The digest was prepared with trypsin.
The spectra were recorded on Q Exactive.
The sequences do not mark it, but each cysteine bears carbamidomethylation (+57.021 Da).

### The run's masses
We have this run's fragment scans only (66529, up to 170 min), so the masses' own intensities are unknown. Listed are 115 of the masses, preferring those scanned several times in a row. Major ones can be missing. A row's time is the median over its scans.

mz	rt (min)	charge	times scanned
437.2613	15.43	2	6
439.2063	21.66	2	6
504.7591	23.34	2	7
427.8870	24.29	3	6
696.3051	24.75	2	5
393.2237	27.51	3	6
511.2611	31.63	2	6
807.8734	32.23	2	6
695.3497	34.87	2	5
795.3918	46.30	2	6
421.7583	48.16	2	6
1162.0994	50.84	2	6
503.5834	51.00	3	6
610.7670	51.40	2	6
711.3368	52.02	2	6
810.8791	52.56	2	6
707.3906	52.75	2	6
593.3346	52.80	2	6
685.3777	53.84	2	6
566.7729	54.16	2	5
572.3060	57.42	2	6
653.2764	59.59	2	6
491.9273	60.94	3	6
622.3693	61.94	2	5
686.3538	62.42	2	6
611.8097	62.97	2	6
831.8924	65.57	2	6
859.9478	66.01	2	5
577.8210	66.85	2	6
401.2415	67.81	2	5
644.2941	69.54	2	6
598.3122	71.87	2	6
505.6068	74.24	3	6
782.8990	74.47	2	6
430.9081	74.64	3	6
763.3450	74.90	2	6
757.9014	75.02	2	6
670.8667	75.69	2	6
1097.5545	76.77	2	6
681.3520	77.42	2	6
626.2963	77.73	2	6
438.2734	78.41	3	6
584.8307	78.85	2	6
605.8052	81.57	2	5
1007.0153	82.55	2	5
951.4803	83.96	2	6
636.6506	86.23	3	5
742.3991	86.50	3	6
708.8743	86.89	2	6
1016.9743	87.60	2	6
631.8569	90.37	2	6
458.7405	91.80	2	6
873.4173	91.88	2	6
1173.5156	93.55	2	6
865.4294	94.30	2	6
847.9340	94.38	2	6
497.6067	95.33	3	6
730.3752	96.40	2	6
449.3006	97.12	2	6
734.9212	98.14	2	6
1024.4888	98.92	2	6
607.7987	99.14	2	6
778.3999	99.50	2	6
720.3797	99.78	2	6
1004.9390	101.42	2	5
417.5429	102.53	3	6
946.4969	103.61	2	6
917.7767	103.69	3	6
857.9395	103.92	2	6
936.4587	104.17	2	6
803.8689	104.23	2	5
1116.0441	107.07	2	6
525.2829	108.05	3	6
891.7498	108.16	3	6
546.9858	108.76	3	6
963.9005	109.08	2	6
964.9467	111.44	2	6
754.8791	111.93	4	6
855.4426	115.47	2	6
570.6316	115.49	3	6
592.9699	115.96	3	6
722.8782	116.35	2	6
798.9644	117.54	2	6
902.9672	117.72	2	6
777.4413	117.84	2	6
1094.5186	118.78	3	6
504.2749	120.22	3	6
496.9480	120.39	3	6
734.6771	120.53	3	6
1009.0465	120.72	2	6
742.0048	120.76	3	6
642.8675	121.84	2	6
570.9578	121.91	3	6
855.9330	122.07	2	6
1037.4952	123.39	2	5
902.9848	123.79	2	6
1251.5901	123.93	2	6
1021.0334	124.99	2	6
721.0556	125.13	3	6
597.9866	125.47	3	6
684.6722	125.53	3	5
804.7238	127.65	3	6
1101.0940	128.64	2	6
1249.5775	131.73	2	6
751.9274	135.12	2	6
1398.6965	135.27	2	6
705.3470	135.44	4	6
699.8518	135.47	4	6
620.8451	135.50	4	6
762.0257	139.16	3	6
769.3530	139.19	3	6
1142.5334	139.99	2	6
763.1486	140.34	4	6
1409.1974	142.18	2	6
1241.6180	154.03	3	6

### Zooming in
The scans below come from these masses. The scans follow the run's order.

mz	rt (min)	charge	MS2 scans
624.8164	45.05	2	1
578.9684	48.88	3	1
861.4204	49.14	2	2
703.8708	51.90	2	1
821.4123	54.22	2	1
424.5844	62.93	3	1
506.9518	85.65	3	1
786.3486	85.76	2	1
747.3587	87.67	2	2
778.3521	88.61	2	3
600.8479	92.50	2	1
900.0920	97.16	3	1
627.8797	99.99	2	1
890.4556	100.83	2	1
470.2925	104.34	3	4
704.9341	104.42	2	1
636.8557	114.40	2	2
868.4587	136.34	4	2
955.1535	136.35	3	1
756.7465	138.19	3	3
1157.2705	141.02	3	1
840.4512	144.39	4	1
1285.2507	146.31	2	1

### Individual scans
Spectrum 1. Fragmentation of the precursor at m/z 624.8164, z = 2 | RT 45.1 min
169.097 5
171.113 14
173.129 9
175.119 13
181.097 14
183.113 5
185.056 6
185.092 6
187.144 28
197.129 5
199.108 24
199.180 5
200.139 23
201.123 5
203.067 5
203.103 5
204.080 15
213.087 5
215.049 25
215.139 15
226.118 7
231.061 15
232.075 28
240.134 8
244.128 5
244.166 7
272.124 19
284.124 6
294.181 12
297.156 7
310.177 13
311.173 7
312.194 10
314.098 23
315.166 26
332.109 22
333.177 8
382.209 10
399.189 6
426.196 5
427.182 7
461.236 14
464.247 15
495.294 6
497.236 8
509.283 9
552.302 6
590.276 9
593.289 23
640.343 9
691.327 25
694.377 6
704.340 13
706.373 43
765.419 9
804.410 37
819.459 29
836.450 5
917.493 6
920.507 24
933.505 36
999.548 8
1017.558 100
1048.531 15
Top candidate: ACPTIIETSTR
Conf.: 0.99
Also possible: n/a
Explained peaks: y9 1017.56, y6 706.37, y7 819.46, b2 232.08, y8 920.51, y5 593.29, a2 204.08, y4 464.25, y1 175.12, int(PTI-H2O) 294.18, int(PTI) 312.19, y9²⁺ 509.28, y9-H2O 999.55

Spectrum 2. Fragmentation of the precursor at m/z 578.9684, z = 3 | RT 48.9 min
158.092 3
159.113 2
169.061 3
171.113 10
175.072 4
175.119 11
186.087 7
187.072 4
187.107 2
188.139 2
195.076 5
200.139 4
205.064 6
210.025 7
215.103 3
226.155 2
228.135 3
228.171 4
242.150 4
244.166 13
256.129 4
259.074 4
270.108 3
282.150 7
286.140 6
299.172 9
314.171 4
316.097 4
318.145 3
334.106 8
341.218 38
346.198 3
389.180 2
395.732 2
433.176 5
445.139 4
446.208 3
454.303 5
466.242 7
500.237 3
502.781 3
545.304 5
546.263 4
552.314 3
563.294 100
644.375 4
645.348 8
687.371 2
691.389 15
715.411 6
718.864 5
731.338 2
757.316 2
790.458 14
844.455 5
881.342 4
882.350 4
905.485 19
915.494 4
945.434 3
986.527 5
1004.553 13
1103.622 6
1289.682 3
Top candidate: LGQM(+15.99)GEVVDVKPGYAR
Conf.: 0.99
Also possible: n/a
Explained peaks: y5 563.29, y8 905.49, y6 691.39, y7 790.46, y9 1004.55, y1 175.12, b2 171.11, b3 299.17, int(M(+15.99)GE) 334.11, y12²⁺ 645.35, y5²⁺ 282.15, y4 466.24, int(GQ) 186.09, int(GEV) 286.14, y10 1103.62, int(M(+15.99)G) 205.06, int(M(+15.99)GEV) 433.18, y13²⁺ 718.86, int(GE) 187.07, int(VK) 228.17, int(M(+15.99)GE-H2O) 316.10, int(VVD) 314.17, y5-NH3 546.26, y12 1289.68, y10²⁺ 552.31, y9²⁺ 502.78, int(GE-H2O) 169.06, int(PGY) 318.15, y6²⁺ 346.20, y1-NH3 158.09, b9 945.43, b4 446.21, int(VD) 215.10, b7 731.34, int(KP) 226.16, y7²⁺ 395.73, int(VD-CO) 187.11, int(PGYA) 389.18

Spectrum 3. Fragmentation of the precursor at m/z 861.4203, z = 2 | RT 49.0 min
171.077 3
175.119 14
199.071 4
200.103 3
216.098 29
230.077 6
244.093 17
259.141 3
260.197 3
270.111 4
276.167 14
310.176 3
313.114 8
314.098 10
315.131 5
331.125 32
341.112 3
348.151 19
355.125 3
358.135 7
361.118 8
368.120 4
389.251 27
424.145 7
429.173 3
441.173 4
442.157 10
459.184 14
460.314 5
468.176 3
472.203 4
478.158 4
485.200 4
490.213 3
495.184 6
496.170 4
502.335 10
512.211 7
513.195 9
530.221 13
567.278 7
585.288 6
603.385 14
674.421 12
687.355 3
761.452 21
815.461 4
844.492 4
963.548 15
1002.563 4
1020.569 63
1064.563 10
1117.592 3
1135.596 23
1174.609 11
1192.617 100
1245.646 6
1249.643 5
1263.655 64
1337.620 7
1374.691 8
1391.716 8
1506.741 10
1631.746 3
Top candidate: TNDQAGDGTTSATILTR
Conf.: 0.99
Also possible: n/a
Explained peaks: y12 1192.62, y13 1263.66, y10 1020.57, b3 331.13, b2 216.10, y3 389.25, y11 1135.60, y7 761.45, int(DQ) 244.09, y9 963.55, y2 276.17, y5 603.39, y1 175.12, b4 459.18, b5 530.22, y6 674.42, y12-H2O 1174.61, y4 502.34, y15 1506.74, b4-NH3 442.16, b3-NH3 314.10, b5-NH3 513.20, b3-H2O 313.11, y14 1391.72, y14-NH3 1374.69, int(NDQ) 358.14, b5-H2O 512.21, int(ND) 230.08, y13-H2O 1245.65, int(DQA) 315.13, y10-H2O 1002.56, b2-NH3 199.07, b4-H2O 441.17, y8-H2O 844.49, y14-H2O²⁺ 687.36, y11-H2O 1117.59, int(NDQA) 429.17, int(QA) 200.10, y2-NH3 259.14

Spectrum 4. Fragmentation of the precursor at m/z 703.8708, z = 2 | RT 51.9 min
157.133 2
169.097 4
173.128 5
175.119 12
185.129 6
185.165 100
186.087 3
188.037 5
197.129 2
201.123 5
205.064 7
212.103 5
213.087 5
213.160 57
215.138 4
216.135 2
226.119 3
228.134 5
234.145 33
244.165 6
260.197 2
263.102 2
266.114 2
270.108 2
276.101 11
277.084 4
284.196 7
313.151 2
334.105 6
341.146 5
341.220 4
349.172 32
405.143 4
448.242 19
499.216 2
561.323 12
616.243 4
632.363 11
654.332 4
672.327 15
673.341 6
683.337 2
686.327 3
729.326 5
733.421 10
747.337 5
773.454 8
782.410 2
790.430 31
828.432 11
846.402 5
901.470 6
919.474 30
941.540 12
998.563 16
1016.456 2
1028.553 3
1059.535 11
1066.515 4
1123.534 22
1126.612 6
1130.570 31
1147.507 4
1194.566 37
Top candidate: VIAGM(+15.99)EGTALVDSK
Conf.: 0.99
Also possible: n/a
Explained peaks: a2 185.17, b2 213.16, y12 1194.57, y2 234.15, y3 349.17, y8 790.43, y12-CH4SO 1130.57, y9 919.47, y11 1123.53, y4 448.24, y5 561.32, y6 632.36, int(AGM(+15.99)) 276.10, y11-CH4SO 1059.54, y7 733.42, int(GM(+15.99)) 205.06, b3 284.20, int(IA) 185.13, y9-H2O 901.47, int(GM(+15.99)E) 334.11, b9 846.40, int(M(+15.99)E) 277.08, y13²⁺ 654.33, int(AGM(+15.99)E) 405.14, y10 1066.52, b4 341.22, y2-H2O 216.14, b9-CH4SO 782.41, int(IA-CO) 157.13

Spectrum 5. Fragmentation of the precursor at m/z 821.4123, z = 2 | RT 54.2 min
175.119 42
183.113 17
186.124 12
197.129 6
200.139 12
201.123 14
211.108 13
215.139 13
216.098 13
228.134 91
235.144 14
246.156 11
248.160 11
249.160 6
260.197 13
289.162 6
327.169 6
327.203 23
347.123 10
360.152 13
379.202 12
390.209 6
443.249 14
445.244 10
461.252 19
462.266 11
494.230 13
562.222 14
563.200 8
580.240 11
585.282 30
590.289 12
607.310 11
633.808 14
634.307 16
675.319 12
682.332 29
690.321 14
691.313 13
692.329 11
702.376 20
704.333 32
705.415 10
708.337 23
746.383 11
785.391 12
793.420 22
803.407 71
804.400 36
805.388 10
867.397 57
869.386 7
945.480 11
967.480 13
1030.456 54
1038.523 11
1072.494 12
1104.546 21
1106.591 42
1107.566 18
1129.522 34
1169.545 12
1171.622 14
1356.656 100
Top candidate: ERINVYYNEATGGR
Conf.: 0.99
Also possible: n/a
Explained peaks: y12 1356.66, y8 867.40, y9 1030.46, y1 175.12, y10 1129.52, y7 704.33, int(INV) 327.20, int(TGG) 216.10, y6 590.29, y4 390.21, y3 289.16

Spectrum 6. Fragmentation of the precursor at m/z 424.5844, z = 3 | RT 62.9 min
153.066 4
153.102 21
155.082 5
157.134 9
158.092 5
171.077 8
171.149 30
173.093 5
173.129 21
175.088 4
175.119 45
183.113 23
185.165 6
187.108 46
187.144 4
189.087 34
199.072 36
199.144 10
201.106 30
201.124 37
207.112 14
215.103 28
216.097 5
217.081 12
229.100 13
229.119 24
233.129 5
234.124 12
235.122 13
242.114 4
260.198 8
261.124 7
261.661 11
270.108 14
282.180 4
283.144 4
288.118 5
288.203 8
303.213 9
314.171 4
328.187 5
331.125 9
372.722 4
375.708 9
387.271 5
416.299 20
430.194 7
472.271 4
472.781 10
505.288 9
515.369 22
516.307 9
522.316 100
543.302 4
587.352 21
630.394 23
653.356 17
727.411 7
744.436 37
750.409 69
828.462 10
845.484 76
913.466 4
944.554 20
Top candidate: LDVVTNDVLKR
Conf.: 0.99
Also possible: n/a
Explained peaks: y9²⁺ 522.32, y7 845.48, int(DV-CO) 187.11, y1 175.12, y6 744.44, a2 201.12, int(VV-CO) 171.15, int(DV) 215.10, b2 229.12, y5 630.39, y4 515.37, y3 416.30, y8 944.55, y8²⁺ 472.78, int(VV) 199.14, y7-NH3 828.46, y2 303.21, int(TND) 331.13, y6-NH3 727.41, int(VTND) 430.19, int(TN) 216.10, b3 328.19, y1-NH3 158.09, y6²⁺ 372.72, int(DVV) 314.17

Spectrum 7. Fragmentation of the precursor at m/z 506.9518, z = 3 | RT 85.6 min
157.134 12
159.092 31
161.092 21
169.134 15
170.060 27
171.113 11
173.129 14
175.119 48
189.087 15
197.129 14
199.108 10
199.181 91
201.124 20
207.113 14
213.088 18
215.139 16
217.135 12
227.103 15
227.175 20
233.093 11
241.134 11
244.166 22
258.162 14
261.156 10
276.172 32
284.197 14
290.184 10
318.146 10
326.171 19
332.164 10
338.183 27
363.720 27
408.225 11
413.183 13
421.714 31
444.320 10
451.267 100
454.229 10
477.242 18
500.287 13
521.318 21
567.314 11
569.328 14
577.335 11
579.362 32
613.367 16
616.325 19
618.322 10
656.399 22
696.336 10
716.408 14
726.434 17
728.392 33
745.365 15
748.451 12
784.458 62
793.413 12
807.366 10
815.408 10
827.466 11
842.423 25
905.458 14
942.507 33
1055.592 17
Top candidate: TSFKITDFKIYR
Conf.: 0.99
Also possible: n/a
Explained peaks: y3 451.27, y1 175.12, y7 942.51, y4 579.36, y5²⁺ 363.72, y2 338.18, a2 161.09, y8 1055.59, y5 726.43, b2 189.09, b7 793.41, b5 577.34, y4²⁺ 290.18, b3-H2O 318.15

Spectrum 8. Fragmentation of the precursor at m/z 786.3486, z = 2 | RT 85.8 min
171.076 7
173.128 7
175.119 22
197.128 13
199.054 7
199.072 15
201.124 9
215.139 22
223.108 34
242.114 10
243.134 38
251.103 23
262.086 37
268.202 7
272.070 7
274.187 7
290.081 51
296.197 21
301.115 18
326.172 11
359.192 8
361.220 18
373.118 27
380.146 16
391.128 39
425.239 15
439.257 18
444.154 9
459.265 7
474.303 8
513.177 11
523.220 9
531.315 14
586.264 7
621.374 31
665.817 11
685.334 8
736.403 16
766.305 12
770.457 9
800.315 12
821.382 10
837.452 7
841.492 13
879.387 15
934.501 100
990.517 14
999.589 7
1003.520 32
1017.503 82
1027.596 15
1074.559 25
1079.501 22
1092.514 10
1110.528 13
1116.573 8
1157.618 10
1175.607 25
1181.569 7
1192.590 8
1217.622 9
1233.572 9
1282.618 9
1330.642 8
Top candidate: CETACP(+15.99)TDFLSVR
Conf.: 0.75
Also possible: n/a
Explained peaks: b2 290.08, b3 391.13, a2 262.09, y5 621.37, b3-H2O 373.12, y1 175.12, y3 361.22, y6 736.40, y9 1110.53, y9-H2O 1092.51, y11 1282.62, b4-H2O 444.15, y4 474.30, y7 837.45, y2 274.19, b2-H2O 272.07, y10 1181.57

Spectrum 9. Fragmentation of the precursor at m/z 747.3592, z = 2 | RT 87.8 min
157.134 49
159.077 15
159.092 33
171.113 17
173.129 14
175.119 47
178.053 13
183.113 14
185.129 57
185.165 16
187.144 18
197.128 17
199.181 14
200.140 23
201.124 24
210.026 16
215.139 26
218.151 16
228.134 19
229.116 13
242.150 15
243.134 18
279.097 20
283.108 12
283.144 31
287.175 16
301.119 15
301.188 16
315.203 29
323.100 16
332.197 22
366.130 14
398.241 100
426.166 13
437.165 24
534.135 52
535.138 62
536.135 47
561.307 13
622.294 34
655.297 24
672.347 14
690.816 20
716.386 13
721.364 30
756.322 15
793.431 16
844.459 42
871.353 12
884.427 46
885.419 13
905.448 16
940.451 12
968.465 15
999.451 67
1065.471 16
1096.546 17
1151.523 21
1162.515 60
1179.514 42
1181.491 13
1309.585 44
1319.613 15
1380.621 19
Top candidate: unidentified

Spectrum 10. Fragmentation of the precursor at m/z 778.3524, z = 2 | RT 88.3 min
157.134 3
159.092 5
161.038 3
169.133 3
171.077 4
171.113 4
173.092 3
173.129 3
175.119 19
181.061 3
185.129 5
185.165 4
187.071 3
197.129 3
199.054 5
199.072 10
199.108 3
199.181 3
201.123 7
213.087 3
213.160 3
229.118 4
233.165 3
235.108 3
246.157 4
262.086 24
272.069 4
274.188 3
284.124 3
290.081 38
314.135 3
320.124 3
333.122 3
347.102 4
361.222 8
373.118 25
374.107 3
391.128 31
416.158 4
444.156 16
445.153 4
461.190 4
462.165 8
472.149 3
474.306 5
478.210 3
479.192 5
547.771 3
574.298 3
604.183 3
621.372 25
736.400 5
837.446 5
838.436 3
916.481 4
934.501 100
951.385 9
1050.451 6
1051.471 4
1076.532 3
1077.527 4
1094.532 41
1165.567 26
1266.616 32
Top candidate: CETACPTDFLSVR
Conf.: 0.99
Also possible: n/a
Explained peaks: y8 934.50, y9 1094.53, b2 290.08, y11 1266.62, b3 391.13, y10 1165.57, b3-H2O 373.12, y5 621.37, a2 262.09, y1 175.12, b4-H2O 444.16, b4 462.17, y3 361.22, int(LS) 201.12, y7 837.45, y6 736.40, y4 474.31, int(PT-CO) 171.11, b2-H2O 272.07, y8-H2O 916.48, b5-H2O 604.18, int(LS-CO) 173.13, int(PTD) 314.14, int(TAC) 333.12, int(TA) 173.09, y9²⁺ 547.77, int(PT) 199.11, y2 274.19

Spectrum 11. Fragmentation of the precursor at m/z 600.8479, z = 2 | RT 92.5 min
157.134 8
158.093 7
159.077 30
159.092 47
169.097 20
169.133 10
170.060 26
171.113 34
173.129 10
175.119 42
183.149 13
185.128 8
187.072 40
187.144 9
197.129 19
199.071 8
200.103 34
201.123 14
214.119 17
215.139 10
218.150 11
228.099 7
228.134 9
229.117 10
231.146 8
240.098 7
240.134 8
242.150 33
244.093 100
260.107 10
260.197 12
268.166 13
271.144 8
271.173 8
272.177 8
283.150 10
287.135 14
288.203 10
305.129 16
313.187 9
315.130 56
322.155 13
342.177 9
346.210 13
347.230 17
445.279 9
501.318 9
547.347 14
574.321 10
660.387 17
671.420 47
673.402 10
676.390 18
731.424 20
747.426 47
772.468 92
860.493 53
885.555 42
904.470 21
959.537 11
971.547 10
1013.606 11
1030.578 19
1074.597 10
Top candidate: DAGAITGLNVLR with an M+1 precursor
Conf.: 0.90
Also possible: n/a
Explained peaks: b3 244.09, y7 772.47, b4 315.13, y6 671.42, y8 885.56, y1 175.12, b2 187.07, int(AGA) 200.10, a2 159.08, a4 287.14, y10 1013.61, y2 288.20, y4 501.32, int(AGAI) 313.19, y2-NH3 271.17, y1-NH3 158.09
Another precursor seems to contribute: AVAVEAGMLALR (2+), giving b2 171.11, b3 242.15, y6 660.39, y7 731.42, y9 959.54, y10 1030.58

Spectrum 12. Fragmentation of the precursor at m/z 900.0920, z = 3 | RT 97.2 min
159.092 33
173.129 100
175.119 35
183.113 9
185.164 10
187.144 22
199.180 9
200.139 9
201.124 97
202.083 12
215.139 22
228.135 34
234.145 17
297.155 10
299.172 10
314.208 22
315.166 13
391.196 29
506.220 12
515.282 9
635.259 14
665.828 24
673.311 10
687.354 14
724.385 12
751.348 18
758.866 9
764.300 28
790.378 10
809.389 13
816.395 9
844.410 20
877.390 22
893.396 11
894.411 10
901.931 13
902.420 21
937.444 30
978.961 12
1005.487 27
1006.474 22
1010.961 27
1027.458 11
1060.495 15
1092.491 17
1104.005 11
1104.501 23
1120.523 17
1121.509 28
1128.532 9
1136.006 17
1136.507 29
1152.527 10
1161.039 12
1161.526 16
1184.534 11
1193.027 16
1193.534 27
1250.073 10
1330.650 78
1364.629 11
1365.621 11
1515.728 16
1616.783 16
Top candidate: SLLNSYM(+15.99)ADATGQPLDKIEEDTDR
Conf.: 0.99
Also possible: n/a
Explained peaks: a2 173.13, b2 201.12, y11 1330.65, y1 175.12, int(LN) 228.14, y17²⁺ 937.44, y3 391.20, y20²⁺ M+1 1136.51, y6 764.30, y18²⁺ 1010.96, y21²⁺ M+1 1193.53, y8 1005.49, y11²⁺ 665.83, y20-CH4SO²⁺ M+1 1104.50, b3 314.21, y7 877.39, y15²⁺ 844.41, y19²⁺ 1092.49, y20²⁺ 1136.01, y9 1120.52, y13 1515.73, y21²⁺ 1193.03, y14 1616.78, y19-CH4SO²⁺ 1060.50, y5 635.26, y16²⁺ 901.93, int(LNS) 315.17, int(NS) 202.08, y4 506.22, y18-CH4SO²⁺ 978.96, y20-CH4SO²⁺ 1104.01, int(LNS-H2O) 297.16, p-NH3³⁺ 894.41, int(LN-CO) 200.14, b2-H2O 183.11, b5 515.28

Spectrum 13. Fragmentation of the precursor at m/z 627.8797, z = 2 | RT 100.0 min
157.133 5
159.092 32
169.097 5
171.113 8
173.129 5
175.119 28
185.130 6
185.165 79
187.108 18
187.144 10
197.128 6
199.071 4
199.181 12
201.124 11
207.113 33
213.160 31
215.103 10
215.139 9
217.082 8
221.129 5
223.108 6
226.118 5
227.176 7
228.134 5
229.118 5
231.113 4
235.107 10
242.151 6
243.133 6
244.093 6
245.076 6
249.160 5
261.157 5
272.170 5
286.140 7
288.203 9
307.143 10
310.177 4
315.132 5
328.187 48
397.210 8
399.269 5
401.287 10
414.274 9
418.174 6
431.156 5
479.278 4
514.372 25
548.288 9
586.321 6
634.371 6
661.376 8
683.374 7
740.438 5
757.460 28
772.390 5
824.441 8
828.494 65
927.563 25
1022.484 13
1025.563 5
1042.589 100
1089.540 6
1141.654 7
Top candidate: LVDVAQDIIIR
Conf.: 0.99
Also possible: n/a
Explained peaks: y9 1042.59, a2 185.17, y7 828.49, b3 328.19, b2 213.16, y1 175.12, y6 757.46, y8 927.56, y4 514.37, int(VD-CO) 187.11, int(II-CO) 199.18, int(DI-CO) 201.12, int(VD) 215.10, y3 401.29, y2 288.20, int(VA) 171.11, int(DVA) 286.14, y10 1141.65, int(II) 227.18, int(QD) 244.09, int(AQD) 315.13, int(DI) 229.12, y9-NH3 1025.56, b3-H2O 310.18

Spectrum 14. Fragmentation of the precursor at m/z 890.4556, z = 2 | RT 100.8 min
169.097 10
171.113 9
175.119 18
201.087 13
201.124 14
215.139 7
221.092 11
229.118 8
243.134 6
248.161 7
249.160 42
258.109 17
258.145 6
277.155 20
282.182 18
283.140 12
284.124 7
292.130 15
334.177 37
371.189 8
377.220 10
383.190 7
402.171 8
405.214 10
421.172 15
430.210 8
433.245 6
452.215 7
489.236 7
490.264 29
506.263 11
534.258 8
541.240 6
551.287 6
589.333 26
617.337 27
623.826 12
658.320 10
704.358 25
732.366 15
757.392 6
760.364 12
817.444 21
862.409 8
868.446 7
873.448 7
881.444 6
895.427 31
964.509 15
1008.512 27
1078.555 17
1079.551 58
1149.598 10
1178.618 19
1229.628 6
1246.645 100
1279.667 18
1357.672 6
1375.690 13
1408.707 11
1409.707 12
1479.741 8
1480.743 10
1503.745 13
Top candidate: LYGAEPANFLDVGGGATK
Conf.: 0.99
Also possible: n/a
Explained peaks: y13 1246.65, a2 249.16, b3 334.18, y6 490.26, y7 589.33, y8 704.36, y9 817.44, b2 277.16, y11 1078.56, int(GAE) 258.11, int(YGAE) 421.17, y10 964.51, int(YGA) 292.13, int(LD-CO) 201.12, int(AE) 201.09, y16 1503.75, y14 1375.69, y13²⁺ 623.83, int(PAN) 283.14, int(YG) 221.09, a5 506.26, int(PANFLD) 658.32, int(PA) 169.10, y12 1149.60, b4 405.21, a4 377.22, int(LD) 229.12, b5 534.26, int(PANF) 430.21, y2 248.16, y5 433.25, y13-NH3 1229.63, p-H2O²⁺ 881.44, y14-H2O 1357.67

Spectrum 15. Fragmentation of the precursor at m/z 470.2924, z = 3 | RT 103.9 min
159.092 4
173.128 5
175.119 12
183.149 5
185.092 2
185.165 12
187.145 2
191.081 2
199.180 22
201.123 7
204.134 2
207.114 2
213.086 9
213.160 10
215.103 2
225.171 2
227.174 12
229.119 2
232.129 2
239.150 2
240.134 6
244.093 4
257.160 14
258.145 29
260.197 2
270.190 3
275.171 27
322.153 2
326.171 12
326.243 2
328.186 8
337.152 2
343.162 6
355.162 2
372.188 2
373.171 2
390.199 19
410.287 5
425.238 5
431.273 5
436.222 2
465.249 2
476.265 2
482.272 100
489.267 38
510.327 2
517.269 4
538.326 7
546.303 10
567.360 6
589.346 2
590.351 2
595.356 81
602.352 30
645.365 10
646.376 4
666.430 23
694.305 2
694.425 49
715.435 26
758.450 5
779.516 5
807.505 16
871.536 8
Top candidate: RLPDLVLIVDQK
Conf.: 0.99
Also possible: n/a
Explained peaks: b4 482.27, b5 595.36, b6 694.43, y4 489.27, y5 602.35, y2-NH3 258.15, y2 275.17, y6 715.44, a6 666.43, int(LI-CO) 199.18, y3 390.20, b7 807.51, y2-H2O 257.16, int(LV-CO) 185.17, b3-H2O²⁺ 175.12, int(LI) 227.17, int(LPD) 326.17, int(LV) 213.16, int(PD) 213.09, int(DLV) 328.19, int(DL-CO) 201.12, int(PDLVL) 538.33, int(VDQ) 343.16, a5 567.36, a7 779.52, int(PDLV) 425.24, int(DQ) 244.09, b2 270.19, int(DL) 229.12, int(PD-CO) 185.09, int(LVL) 326.24, y3-NH3 373.17, y3-H2O 372.19, b4-NH3 465.25, int(VD) 215.10

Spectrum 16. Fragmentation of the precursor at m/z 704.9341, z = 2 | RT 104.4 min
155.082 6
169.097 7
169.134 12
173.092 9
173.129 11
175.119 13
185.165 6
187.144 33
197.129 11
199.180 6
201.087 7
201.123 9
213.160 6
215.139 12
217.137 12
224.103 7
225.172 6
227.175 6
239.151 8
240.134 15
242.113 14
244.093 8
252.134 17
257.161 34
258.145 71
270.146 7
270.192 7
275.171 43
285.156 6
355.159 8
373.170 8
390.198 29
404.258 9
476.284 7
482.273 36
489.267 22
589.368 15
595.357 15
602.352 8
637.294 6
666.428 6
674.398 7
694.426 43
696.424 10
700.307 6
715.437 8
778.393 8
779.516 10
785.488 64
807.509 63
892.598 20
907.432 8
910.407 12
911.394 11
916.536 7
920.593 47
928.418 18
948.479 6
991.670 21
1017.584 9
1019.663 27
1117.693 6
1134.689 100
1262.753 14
Same neutral mass as scan 15, at another charge and at about the same time. The peaks in common include that scan's b5, b6, b7, y2, y3, y4, y5 and y6.
Top candidate: RLPDLVLIVDQK
Conf.: 0.99
Also possible: n/a
Explained peaks: b10 1134.69, y2-NH3 258.15, b7 807.51, b8 920.59, y2 275.17, b6 694.43, b4 482.27, y2-H2O 257.16, y3 390.20, b9 1019.66, y4 489.27, a9 991.67, a8 892.60, b5 595.36, b11 1262.75, p-NH3²⁺ 696.42, a7 779.52, b7²⁺ 404.26, int(DQ) 244.09, y5 602.35, y6 715.44, y3-NH3 373.17, b2 270.19, int(LV-CO) 185.17, int(LI-CO) 199.18, int(LV) 213.16, int(LI) 227.18, a6 666.43

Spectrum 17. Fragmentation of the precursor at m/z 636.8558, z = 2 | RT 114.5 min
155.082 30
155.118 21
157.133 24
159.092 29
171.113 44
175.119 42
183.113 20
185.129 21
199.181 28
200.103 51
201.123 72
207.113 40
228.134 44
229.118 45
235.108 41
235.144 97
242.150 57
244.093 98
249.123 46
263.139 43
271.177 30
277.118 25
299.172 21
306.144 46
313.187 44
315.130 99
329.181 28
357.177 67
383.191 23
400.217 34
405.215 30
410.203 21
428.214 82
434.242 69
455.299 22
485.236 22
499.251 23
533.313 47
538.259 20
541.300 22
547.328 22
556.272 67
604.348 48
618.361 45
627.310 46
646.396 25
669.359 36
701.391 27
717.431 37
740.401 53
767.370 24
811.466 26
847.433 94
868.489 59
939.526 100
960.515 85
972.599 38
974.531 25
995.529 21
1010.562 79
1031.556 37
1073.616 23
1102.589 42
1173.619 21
Top candidate: IAGADILIM(+15.99)PSR
Conf.: 0.50
Also possible: IAGADILLM(+15.99)PSR (0.50)
Explained peaks (top candidate): y8 960.52, b5 428.21, b3 242.15, b4 313.19, y1 175.12, y9 1031.56, a5 400.22, a2 157.13, b6 541.30, b2 185.13, b5-H2O 410.20

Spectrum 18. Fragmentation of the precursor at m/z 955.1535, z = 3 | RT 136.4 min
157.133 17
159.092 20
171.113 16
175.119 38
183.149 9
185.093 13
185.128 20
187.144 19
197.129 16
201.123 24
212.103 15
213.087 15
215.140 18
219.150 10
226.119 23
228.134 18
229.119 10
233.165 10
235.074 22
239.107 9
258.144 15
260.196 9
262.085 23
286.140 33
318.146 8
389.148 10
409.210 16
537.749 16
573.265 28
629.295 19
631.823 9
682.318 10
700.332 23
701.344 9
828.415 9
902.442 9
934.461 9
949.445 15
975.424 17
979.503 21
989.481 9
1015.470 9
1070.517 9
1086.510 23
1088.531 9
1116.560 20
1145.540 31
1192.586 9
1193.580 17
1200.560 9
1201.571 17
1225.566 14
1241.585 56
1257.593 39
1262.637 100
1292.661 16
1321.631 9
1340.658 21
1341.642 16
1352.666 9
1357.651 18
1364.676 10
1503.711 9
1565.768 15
Top candidate: NMISGSAQADVALLMVPADGNFTTAIQK
Conf.: 0.60
Also possible: n/a
Explained peaks: y12 1262.64, b13-NH3 1241.59, int(ADV) 286.14, b12 1145.54, y9 979.50, b10 975.42, y2-NH3 258.14, y12²⁺ 631.82

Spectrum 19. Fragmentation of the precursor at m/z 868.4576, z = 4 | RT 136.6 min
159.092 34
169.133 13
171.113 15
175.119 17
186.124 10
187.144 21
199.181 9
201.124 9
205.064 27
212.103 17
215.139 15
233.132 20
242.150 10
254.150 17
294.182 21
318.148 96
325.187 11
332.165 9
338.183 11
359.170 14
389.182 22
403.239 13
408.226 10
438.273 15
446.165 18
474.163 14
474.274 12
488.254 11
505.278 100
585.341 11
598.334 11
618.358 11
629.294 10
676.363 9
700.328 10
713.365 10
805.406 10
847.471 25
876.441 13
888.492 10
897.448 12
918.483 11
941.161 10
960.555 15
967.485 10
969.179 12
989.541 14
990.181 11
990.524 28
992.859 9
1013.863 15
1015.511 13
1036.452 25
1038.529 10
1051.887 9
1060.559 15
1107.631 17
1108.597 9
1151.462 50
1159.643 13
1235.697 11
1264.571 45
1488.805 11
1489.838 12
Top candidate: LAM(+15.99)IAFGGMMQHYLLTGKGPVQFITQIPNFK with an M+3 precursor
Conf.: 0.40
Also possible: LAM(+15.99)IAFGGMMQHYLLTGKGPVQ(+0.98)FITQIPNFK with an M+2 precursor (0.25); LAM(+15.99)IAFGGMMQ(+0.98)HYLLTGKGPVQFITQIPNFK with an M+2 precursor (0.25)
Explained peaks (top candidate): y4 505.28, y7 847.47, y2 294.18, y9 1107.63, int(GPV) 254.15, y8 960.56, int(PNF) 359.17, int(PVQ) 325.19, int(PVQFI) 585.34, y5 618.36, y4-NH3 488.25, y3 408.23, b3 332.17

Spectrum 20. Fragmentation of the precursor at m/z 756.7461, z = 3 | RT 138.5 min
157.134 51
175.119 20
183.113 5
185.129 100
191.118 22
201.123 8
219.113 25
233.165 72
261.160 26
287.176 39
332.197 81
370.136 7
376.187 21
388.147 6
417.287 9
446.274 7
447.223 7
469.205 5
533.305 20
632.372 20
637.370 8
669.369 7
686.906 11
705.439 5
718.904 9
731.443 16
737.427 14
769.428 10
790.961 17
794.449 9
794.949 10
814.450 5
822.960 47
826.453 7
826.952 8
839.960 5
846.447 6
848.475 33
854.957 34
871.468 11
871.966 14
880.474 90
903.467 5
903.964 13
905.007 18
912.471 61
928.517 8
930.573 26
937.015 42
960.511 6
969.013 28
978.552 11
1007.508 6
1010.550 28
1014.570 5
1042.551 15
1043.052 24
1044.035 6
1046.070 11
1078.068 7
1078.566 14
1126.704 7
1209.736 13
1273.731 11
Top candidate: IAFLDGNTVM(+15.99)M(+31.99)LGKVIATVAR
Conf.: 0.90
Also possible: n/a
Explained peaks: b2 185.13, y17-CH4SO²⁺ 880.47, b3 332.20, y17²⁺ 912.47, a2 157.13, y16-CH4SO²⁺ 822.96, y18-CH4SO²⁺ 937.02, y16²⁺ 854.96, y18²⁺ 969.01, y19-CH4SO²⁺ 1010.55, y19²⁺ M+1 1043.05, int(FLD) 376.19, y1 175.12, y19²⁺ 1042.55, y20²⁺ M+1 1078.57, y14-CH4SO²⁺ 737.43, y17-NH3²⁺ 903.96, y12-CH4SO 1273.73, y13-CH4SO²⁺ 686.91, y20-CH4SO²⁺ 1046.07, y15-CH4SO²⁺ M+1 794.95, y14²⁺ 769.43, y15-CH4SO²⁺ 794.45, y13²⁺ 718.90, y15²⁺ M+1 826.95, y12-CH4SO²⁺ 637.37, int(AFLD) 447.22, y20²⁺ 1078.07, y12²⁺ 669.37, y4 446.27, y15²⁺ 826.45, int(DGNT) 388.15, y18-NH3²⁺ 960.51, y16-NH3²⁺ 846.45, b17-NH3²⁺ 903.47

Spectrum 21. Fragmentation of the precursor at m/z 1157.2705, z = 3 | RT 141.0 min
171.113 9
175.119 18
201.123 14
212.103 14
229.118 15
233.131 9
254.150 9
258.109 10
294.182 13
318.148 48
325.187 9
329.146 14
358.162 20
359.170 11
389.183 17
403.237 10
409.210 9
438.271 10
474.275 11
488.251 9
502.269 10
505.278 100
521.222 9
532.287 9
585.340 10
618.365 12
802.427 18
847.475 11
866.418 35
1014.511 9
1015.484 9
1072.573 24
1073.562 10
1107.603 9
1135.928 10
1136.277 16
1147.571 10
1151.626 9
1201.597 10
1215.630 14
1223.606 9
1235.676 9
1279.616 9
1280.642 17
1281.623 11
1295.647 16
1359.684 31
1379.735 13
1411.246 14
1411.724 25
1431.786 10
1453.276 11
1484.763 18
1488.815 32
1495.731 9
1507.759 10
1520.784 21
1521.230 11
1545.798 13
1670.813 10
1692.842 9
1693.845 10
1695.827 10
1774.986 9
Top candidate: LAMIAFGGMM(+15.99)QHYLLTGKGPVQFITQIPNFK with an M+2 precursor
Conf.: 0.30
Also possible: LAMIAFGGM(+15.99)MQHYLLTGKGPVQFITQIPNFK with an M+2 precursor (0.30); LAMIAFGGM(+15.99)MQ(+0.98)HYLLTGKGPVQFITQIPNFK with an M+1 precursor (0.25)
Explained peaks (top candidate): y4 505.28, y13 1488.82, y26²⁺ 1484.76, y25²⁺ 1411.25, y2 294.18, y5 618.37, y7 847.48, int(PNF) 359.17, b15 1693.85, y12 1431.79, int(PVQFI) 585.34, y4-NH3 488.25, int(PVQ) 325.19, y9 1107.60, int(GPV) 254.15, y10 1235.68, y16 1774.99

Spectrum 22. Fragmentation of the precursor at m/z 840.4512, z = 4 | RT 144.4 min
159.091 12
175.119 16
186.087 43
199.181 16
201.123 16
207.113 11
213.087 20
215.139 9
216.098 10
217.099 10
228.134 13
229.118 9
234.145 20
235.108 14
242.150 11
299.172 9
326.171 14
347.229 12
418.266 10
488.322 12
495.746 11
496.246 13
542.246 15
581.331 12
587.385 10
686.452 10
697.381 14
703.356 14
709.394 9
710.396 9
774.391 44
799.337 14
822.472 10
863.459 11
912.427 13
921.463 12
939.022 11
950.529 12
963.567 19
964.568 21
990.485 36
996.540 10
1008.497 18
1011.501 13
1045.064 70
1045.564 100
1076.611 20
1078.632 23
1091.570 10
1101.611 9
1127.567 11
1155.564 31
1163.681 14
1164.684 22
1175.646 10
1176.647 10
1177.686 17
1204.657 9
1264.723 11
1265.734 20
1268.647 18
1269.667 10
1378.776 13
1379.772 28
Top candidate: M(+15.99)RLTQGAFSFLPDLTDEQIVKQIQYAISK with an M+2 precursor
Conf.: 0.99
Also possible: n/a
Explained peaks: y18²⁺ M+1 1045.56, y18²⁺ 1045.06, b7 774.39, b9-H2O 990.49, b10 1155.56, y9 1078.63, y2 234.15, b9 1008.50, b11 1268.65, y10 1177.69, y4-NH3²⁺ 201.12, int(PDLTD) 542.25, int(LPD) 326.17, b6 703.36, b9-H2O²⁺ M+1 496.25, y8 950.53, y5 581.33, b8 921.46, y3 347.23, b9-H2O²⁺ 495.75, y16²⁺ 939.02, a10 1127.57, y17²⁺ 996.54, y4 418.27, b10-CH4SO 1091.57, y7 822.47, b7-CH4SO 710.40, y6 709.39, y19²⁺ 1101.61

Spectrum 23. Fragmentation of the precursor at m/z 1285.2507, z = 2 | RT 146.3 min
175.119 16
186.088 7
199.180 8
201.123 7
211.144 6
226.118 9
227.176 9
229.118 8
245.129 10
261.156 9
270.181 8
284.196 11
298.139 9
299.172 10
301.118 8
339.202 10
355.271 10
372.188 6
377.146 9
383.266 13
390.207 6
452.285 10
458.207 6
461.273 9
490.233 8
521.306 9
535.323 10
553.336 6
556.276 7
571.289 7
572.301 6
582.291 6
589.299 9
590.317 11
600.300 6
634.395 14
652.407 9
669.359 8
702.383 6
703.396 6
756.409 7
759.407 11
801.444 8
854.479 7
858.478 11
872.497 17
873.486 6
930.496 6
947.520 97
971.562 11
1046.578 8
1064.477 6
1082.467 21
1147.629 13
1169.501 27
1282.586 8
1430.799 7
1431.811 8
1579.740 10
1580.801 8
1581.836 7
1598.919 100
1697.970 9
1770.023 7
Top candidate: LLGVLSM(+15.99)AAVPAGLITVPFIESINK
Conf.: 0.99
Also possible: n/a
Explained peaks: y15 1598.92, y8 947.52, b9 872.50, y10 1147.63, b4 383.27, y5 590.32, b3 284.20, b10 971.56, int(AAVP) 339.20, int(PF) 245.13, int(PAGLI) 452.29, a4 355.27, int(PAG) 226.12, b2 227.18, int(SM(+15.99)AA) 377.15, y2 261.16, y16 1697.97, y4 461.27, int(LGV) 270.18, b8 801.44, y13 M+1 1431.81, a2 199.18, y9 1046.58, b9-H2O 854.48, y13 1430.80, int(LS) 201.12, y6 703.40, y8-NH3 930.50, y5-H2O 572.30, int(PAGLIT) 553.34

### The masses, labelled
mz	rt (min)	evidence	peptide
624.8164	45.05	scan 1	ACPTIIETSTR
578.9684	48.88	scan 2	LGQM(+15.99)GEVVDVKPGYAR
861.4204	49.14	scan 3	TNDQAGDGTTSATILTR
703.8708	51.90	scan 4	VIAGM(+15.99)EGTALVDSK
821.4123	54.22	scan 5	ERINVYYNEATGGR
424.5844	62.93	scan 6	LDVVTNDVLKR
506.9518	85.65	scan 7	TSFKITDFKIYR
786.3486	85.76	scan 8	CETACP(+15.99)TDFLSVR (uncertain)
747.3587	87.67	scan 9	unknown
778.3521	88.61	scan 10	CETACPTDFLSVR
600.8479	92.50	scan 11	DAGAITGLNVLR with an M+1 precursor
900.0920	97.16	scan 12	SLLNSYM(+15.99)ADATGQPLDKIEEDTDR
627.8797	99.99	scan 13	LVDVAQDIIIR
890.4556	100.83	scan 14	LYGAEPANFLDVGGGATK
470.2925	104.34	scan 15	RLPDLVLIVDQK
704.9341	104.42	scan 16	RLPDLVLIVDQK
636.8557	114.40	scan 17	IAGADILIM(+15.99)PSR (I or L uncertain)
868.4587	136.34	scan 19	LAM(+15.99)IAFGGMMQHYLLTGKGPVQFITQIPNFK with an M+3 precursor (uncertain)
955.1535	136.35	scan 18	NMISGSAQADVALLMVPADGNFTTAIQK (uncertain)
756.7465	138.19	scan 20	IAFLDGNTVM(+15.99)M(+31.99)LGKVIATVAR
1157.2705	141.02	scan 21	LAMIAFGGMM(+15.99)QHYLLTGKGPVQFITQIPNFK with an M+2 precursor (modification uncertain)
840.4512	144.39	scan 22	M(+15.99)RLTQGAFSFLPDLTDEQIVKQIQYAISK with an M+2 precursor
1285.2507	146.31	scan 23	LLGVLSM(+15.99)AAVPAGLITVPFIESINK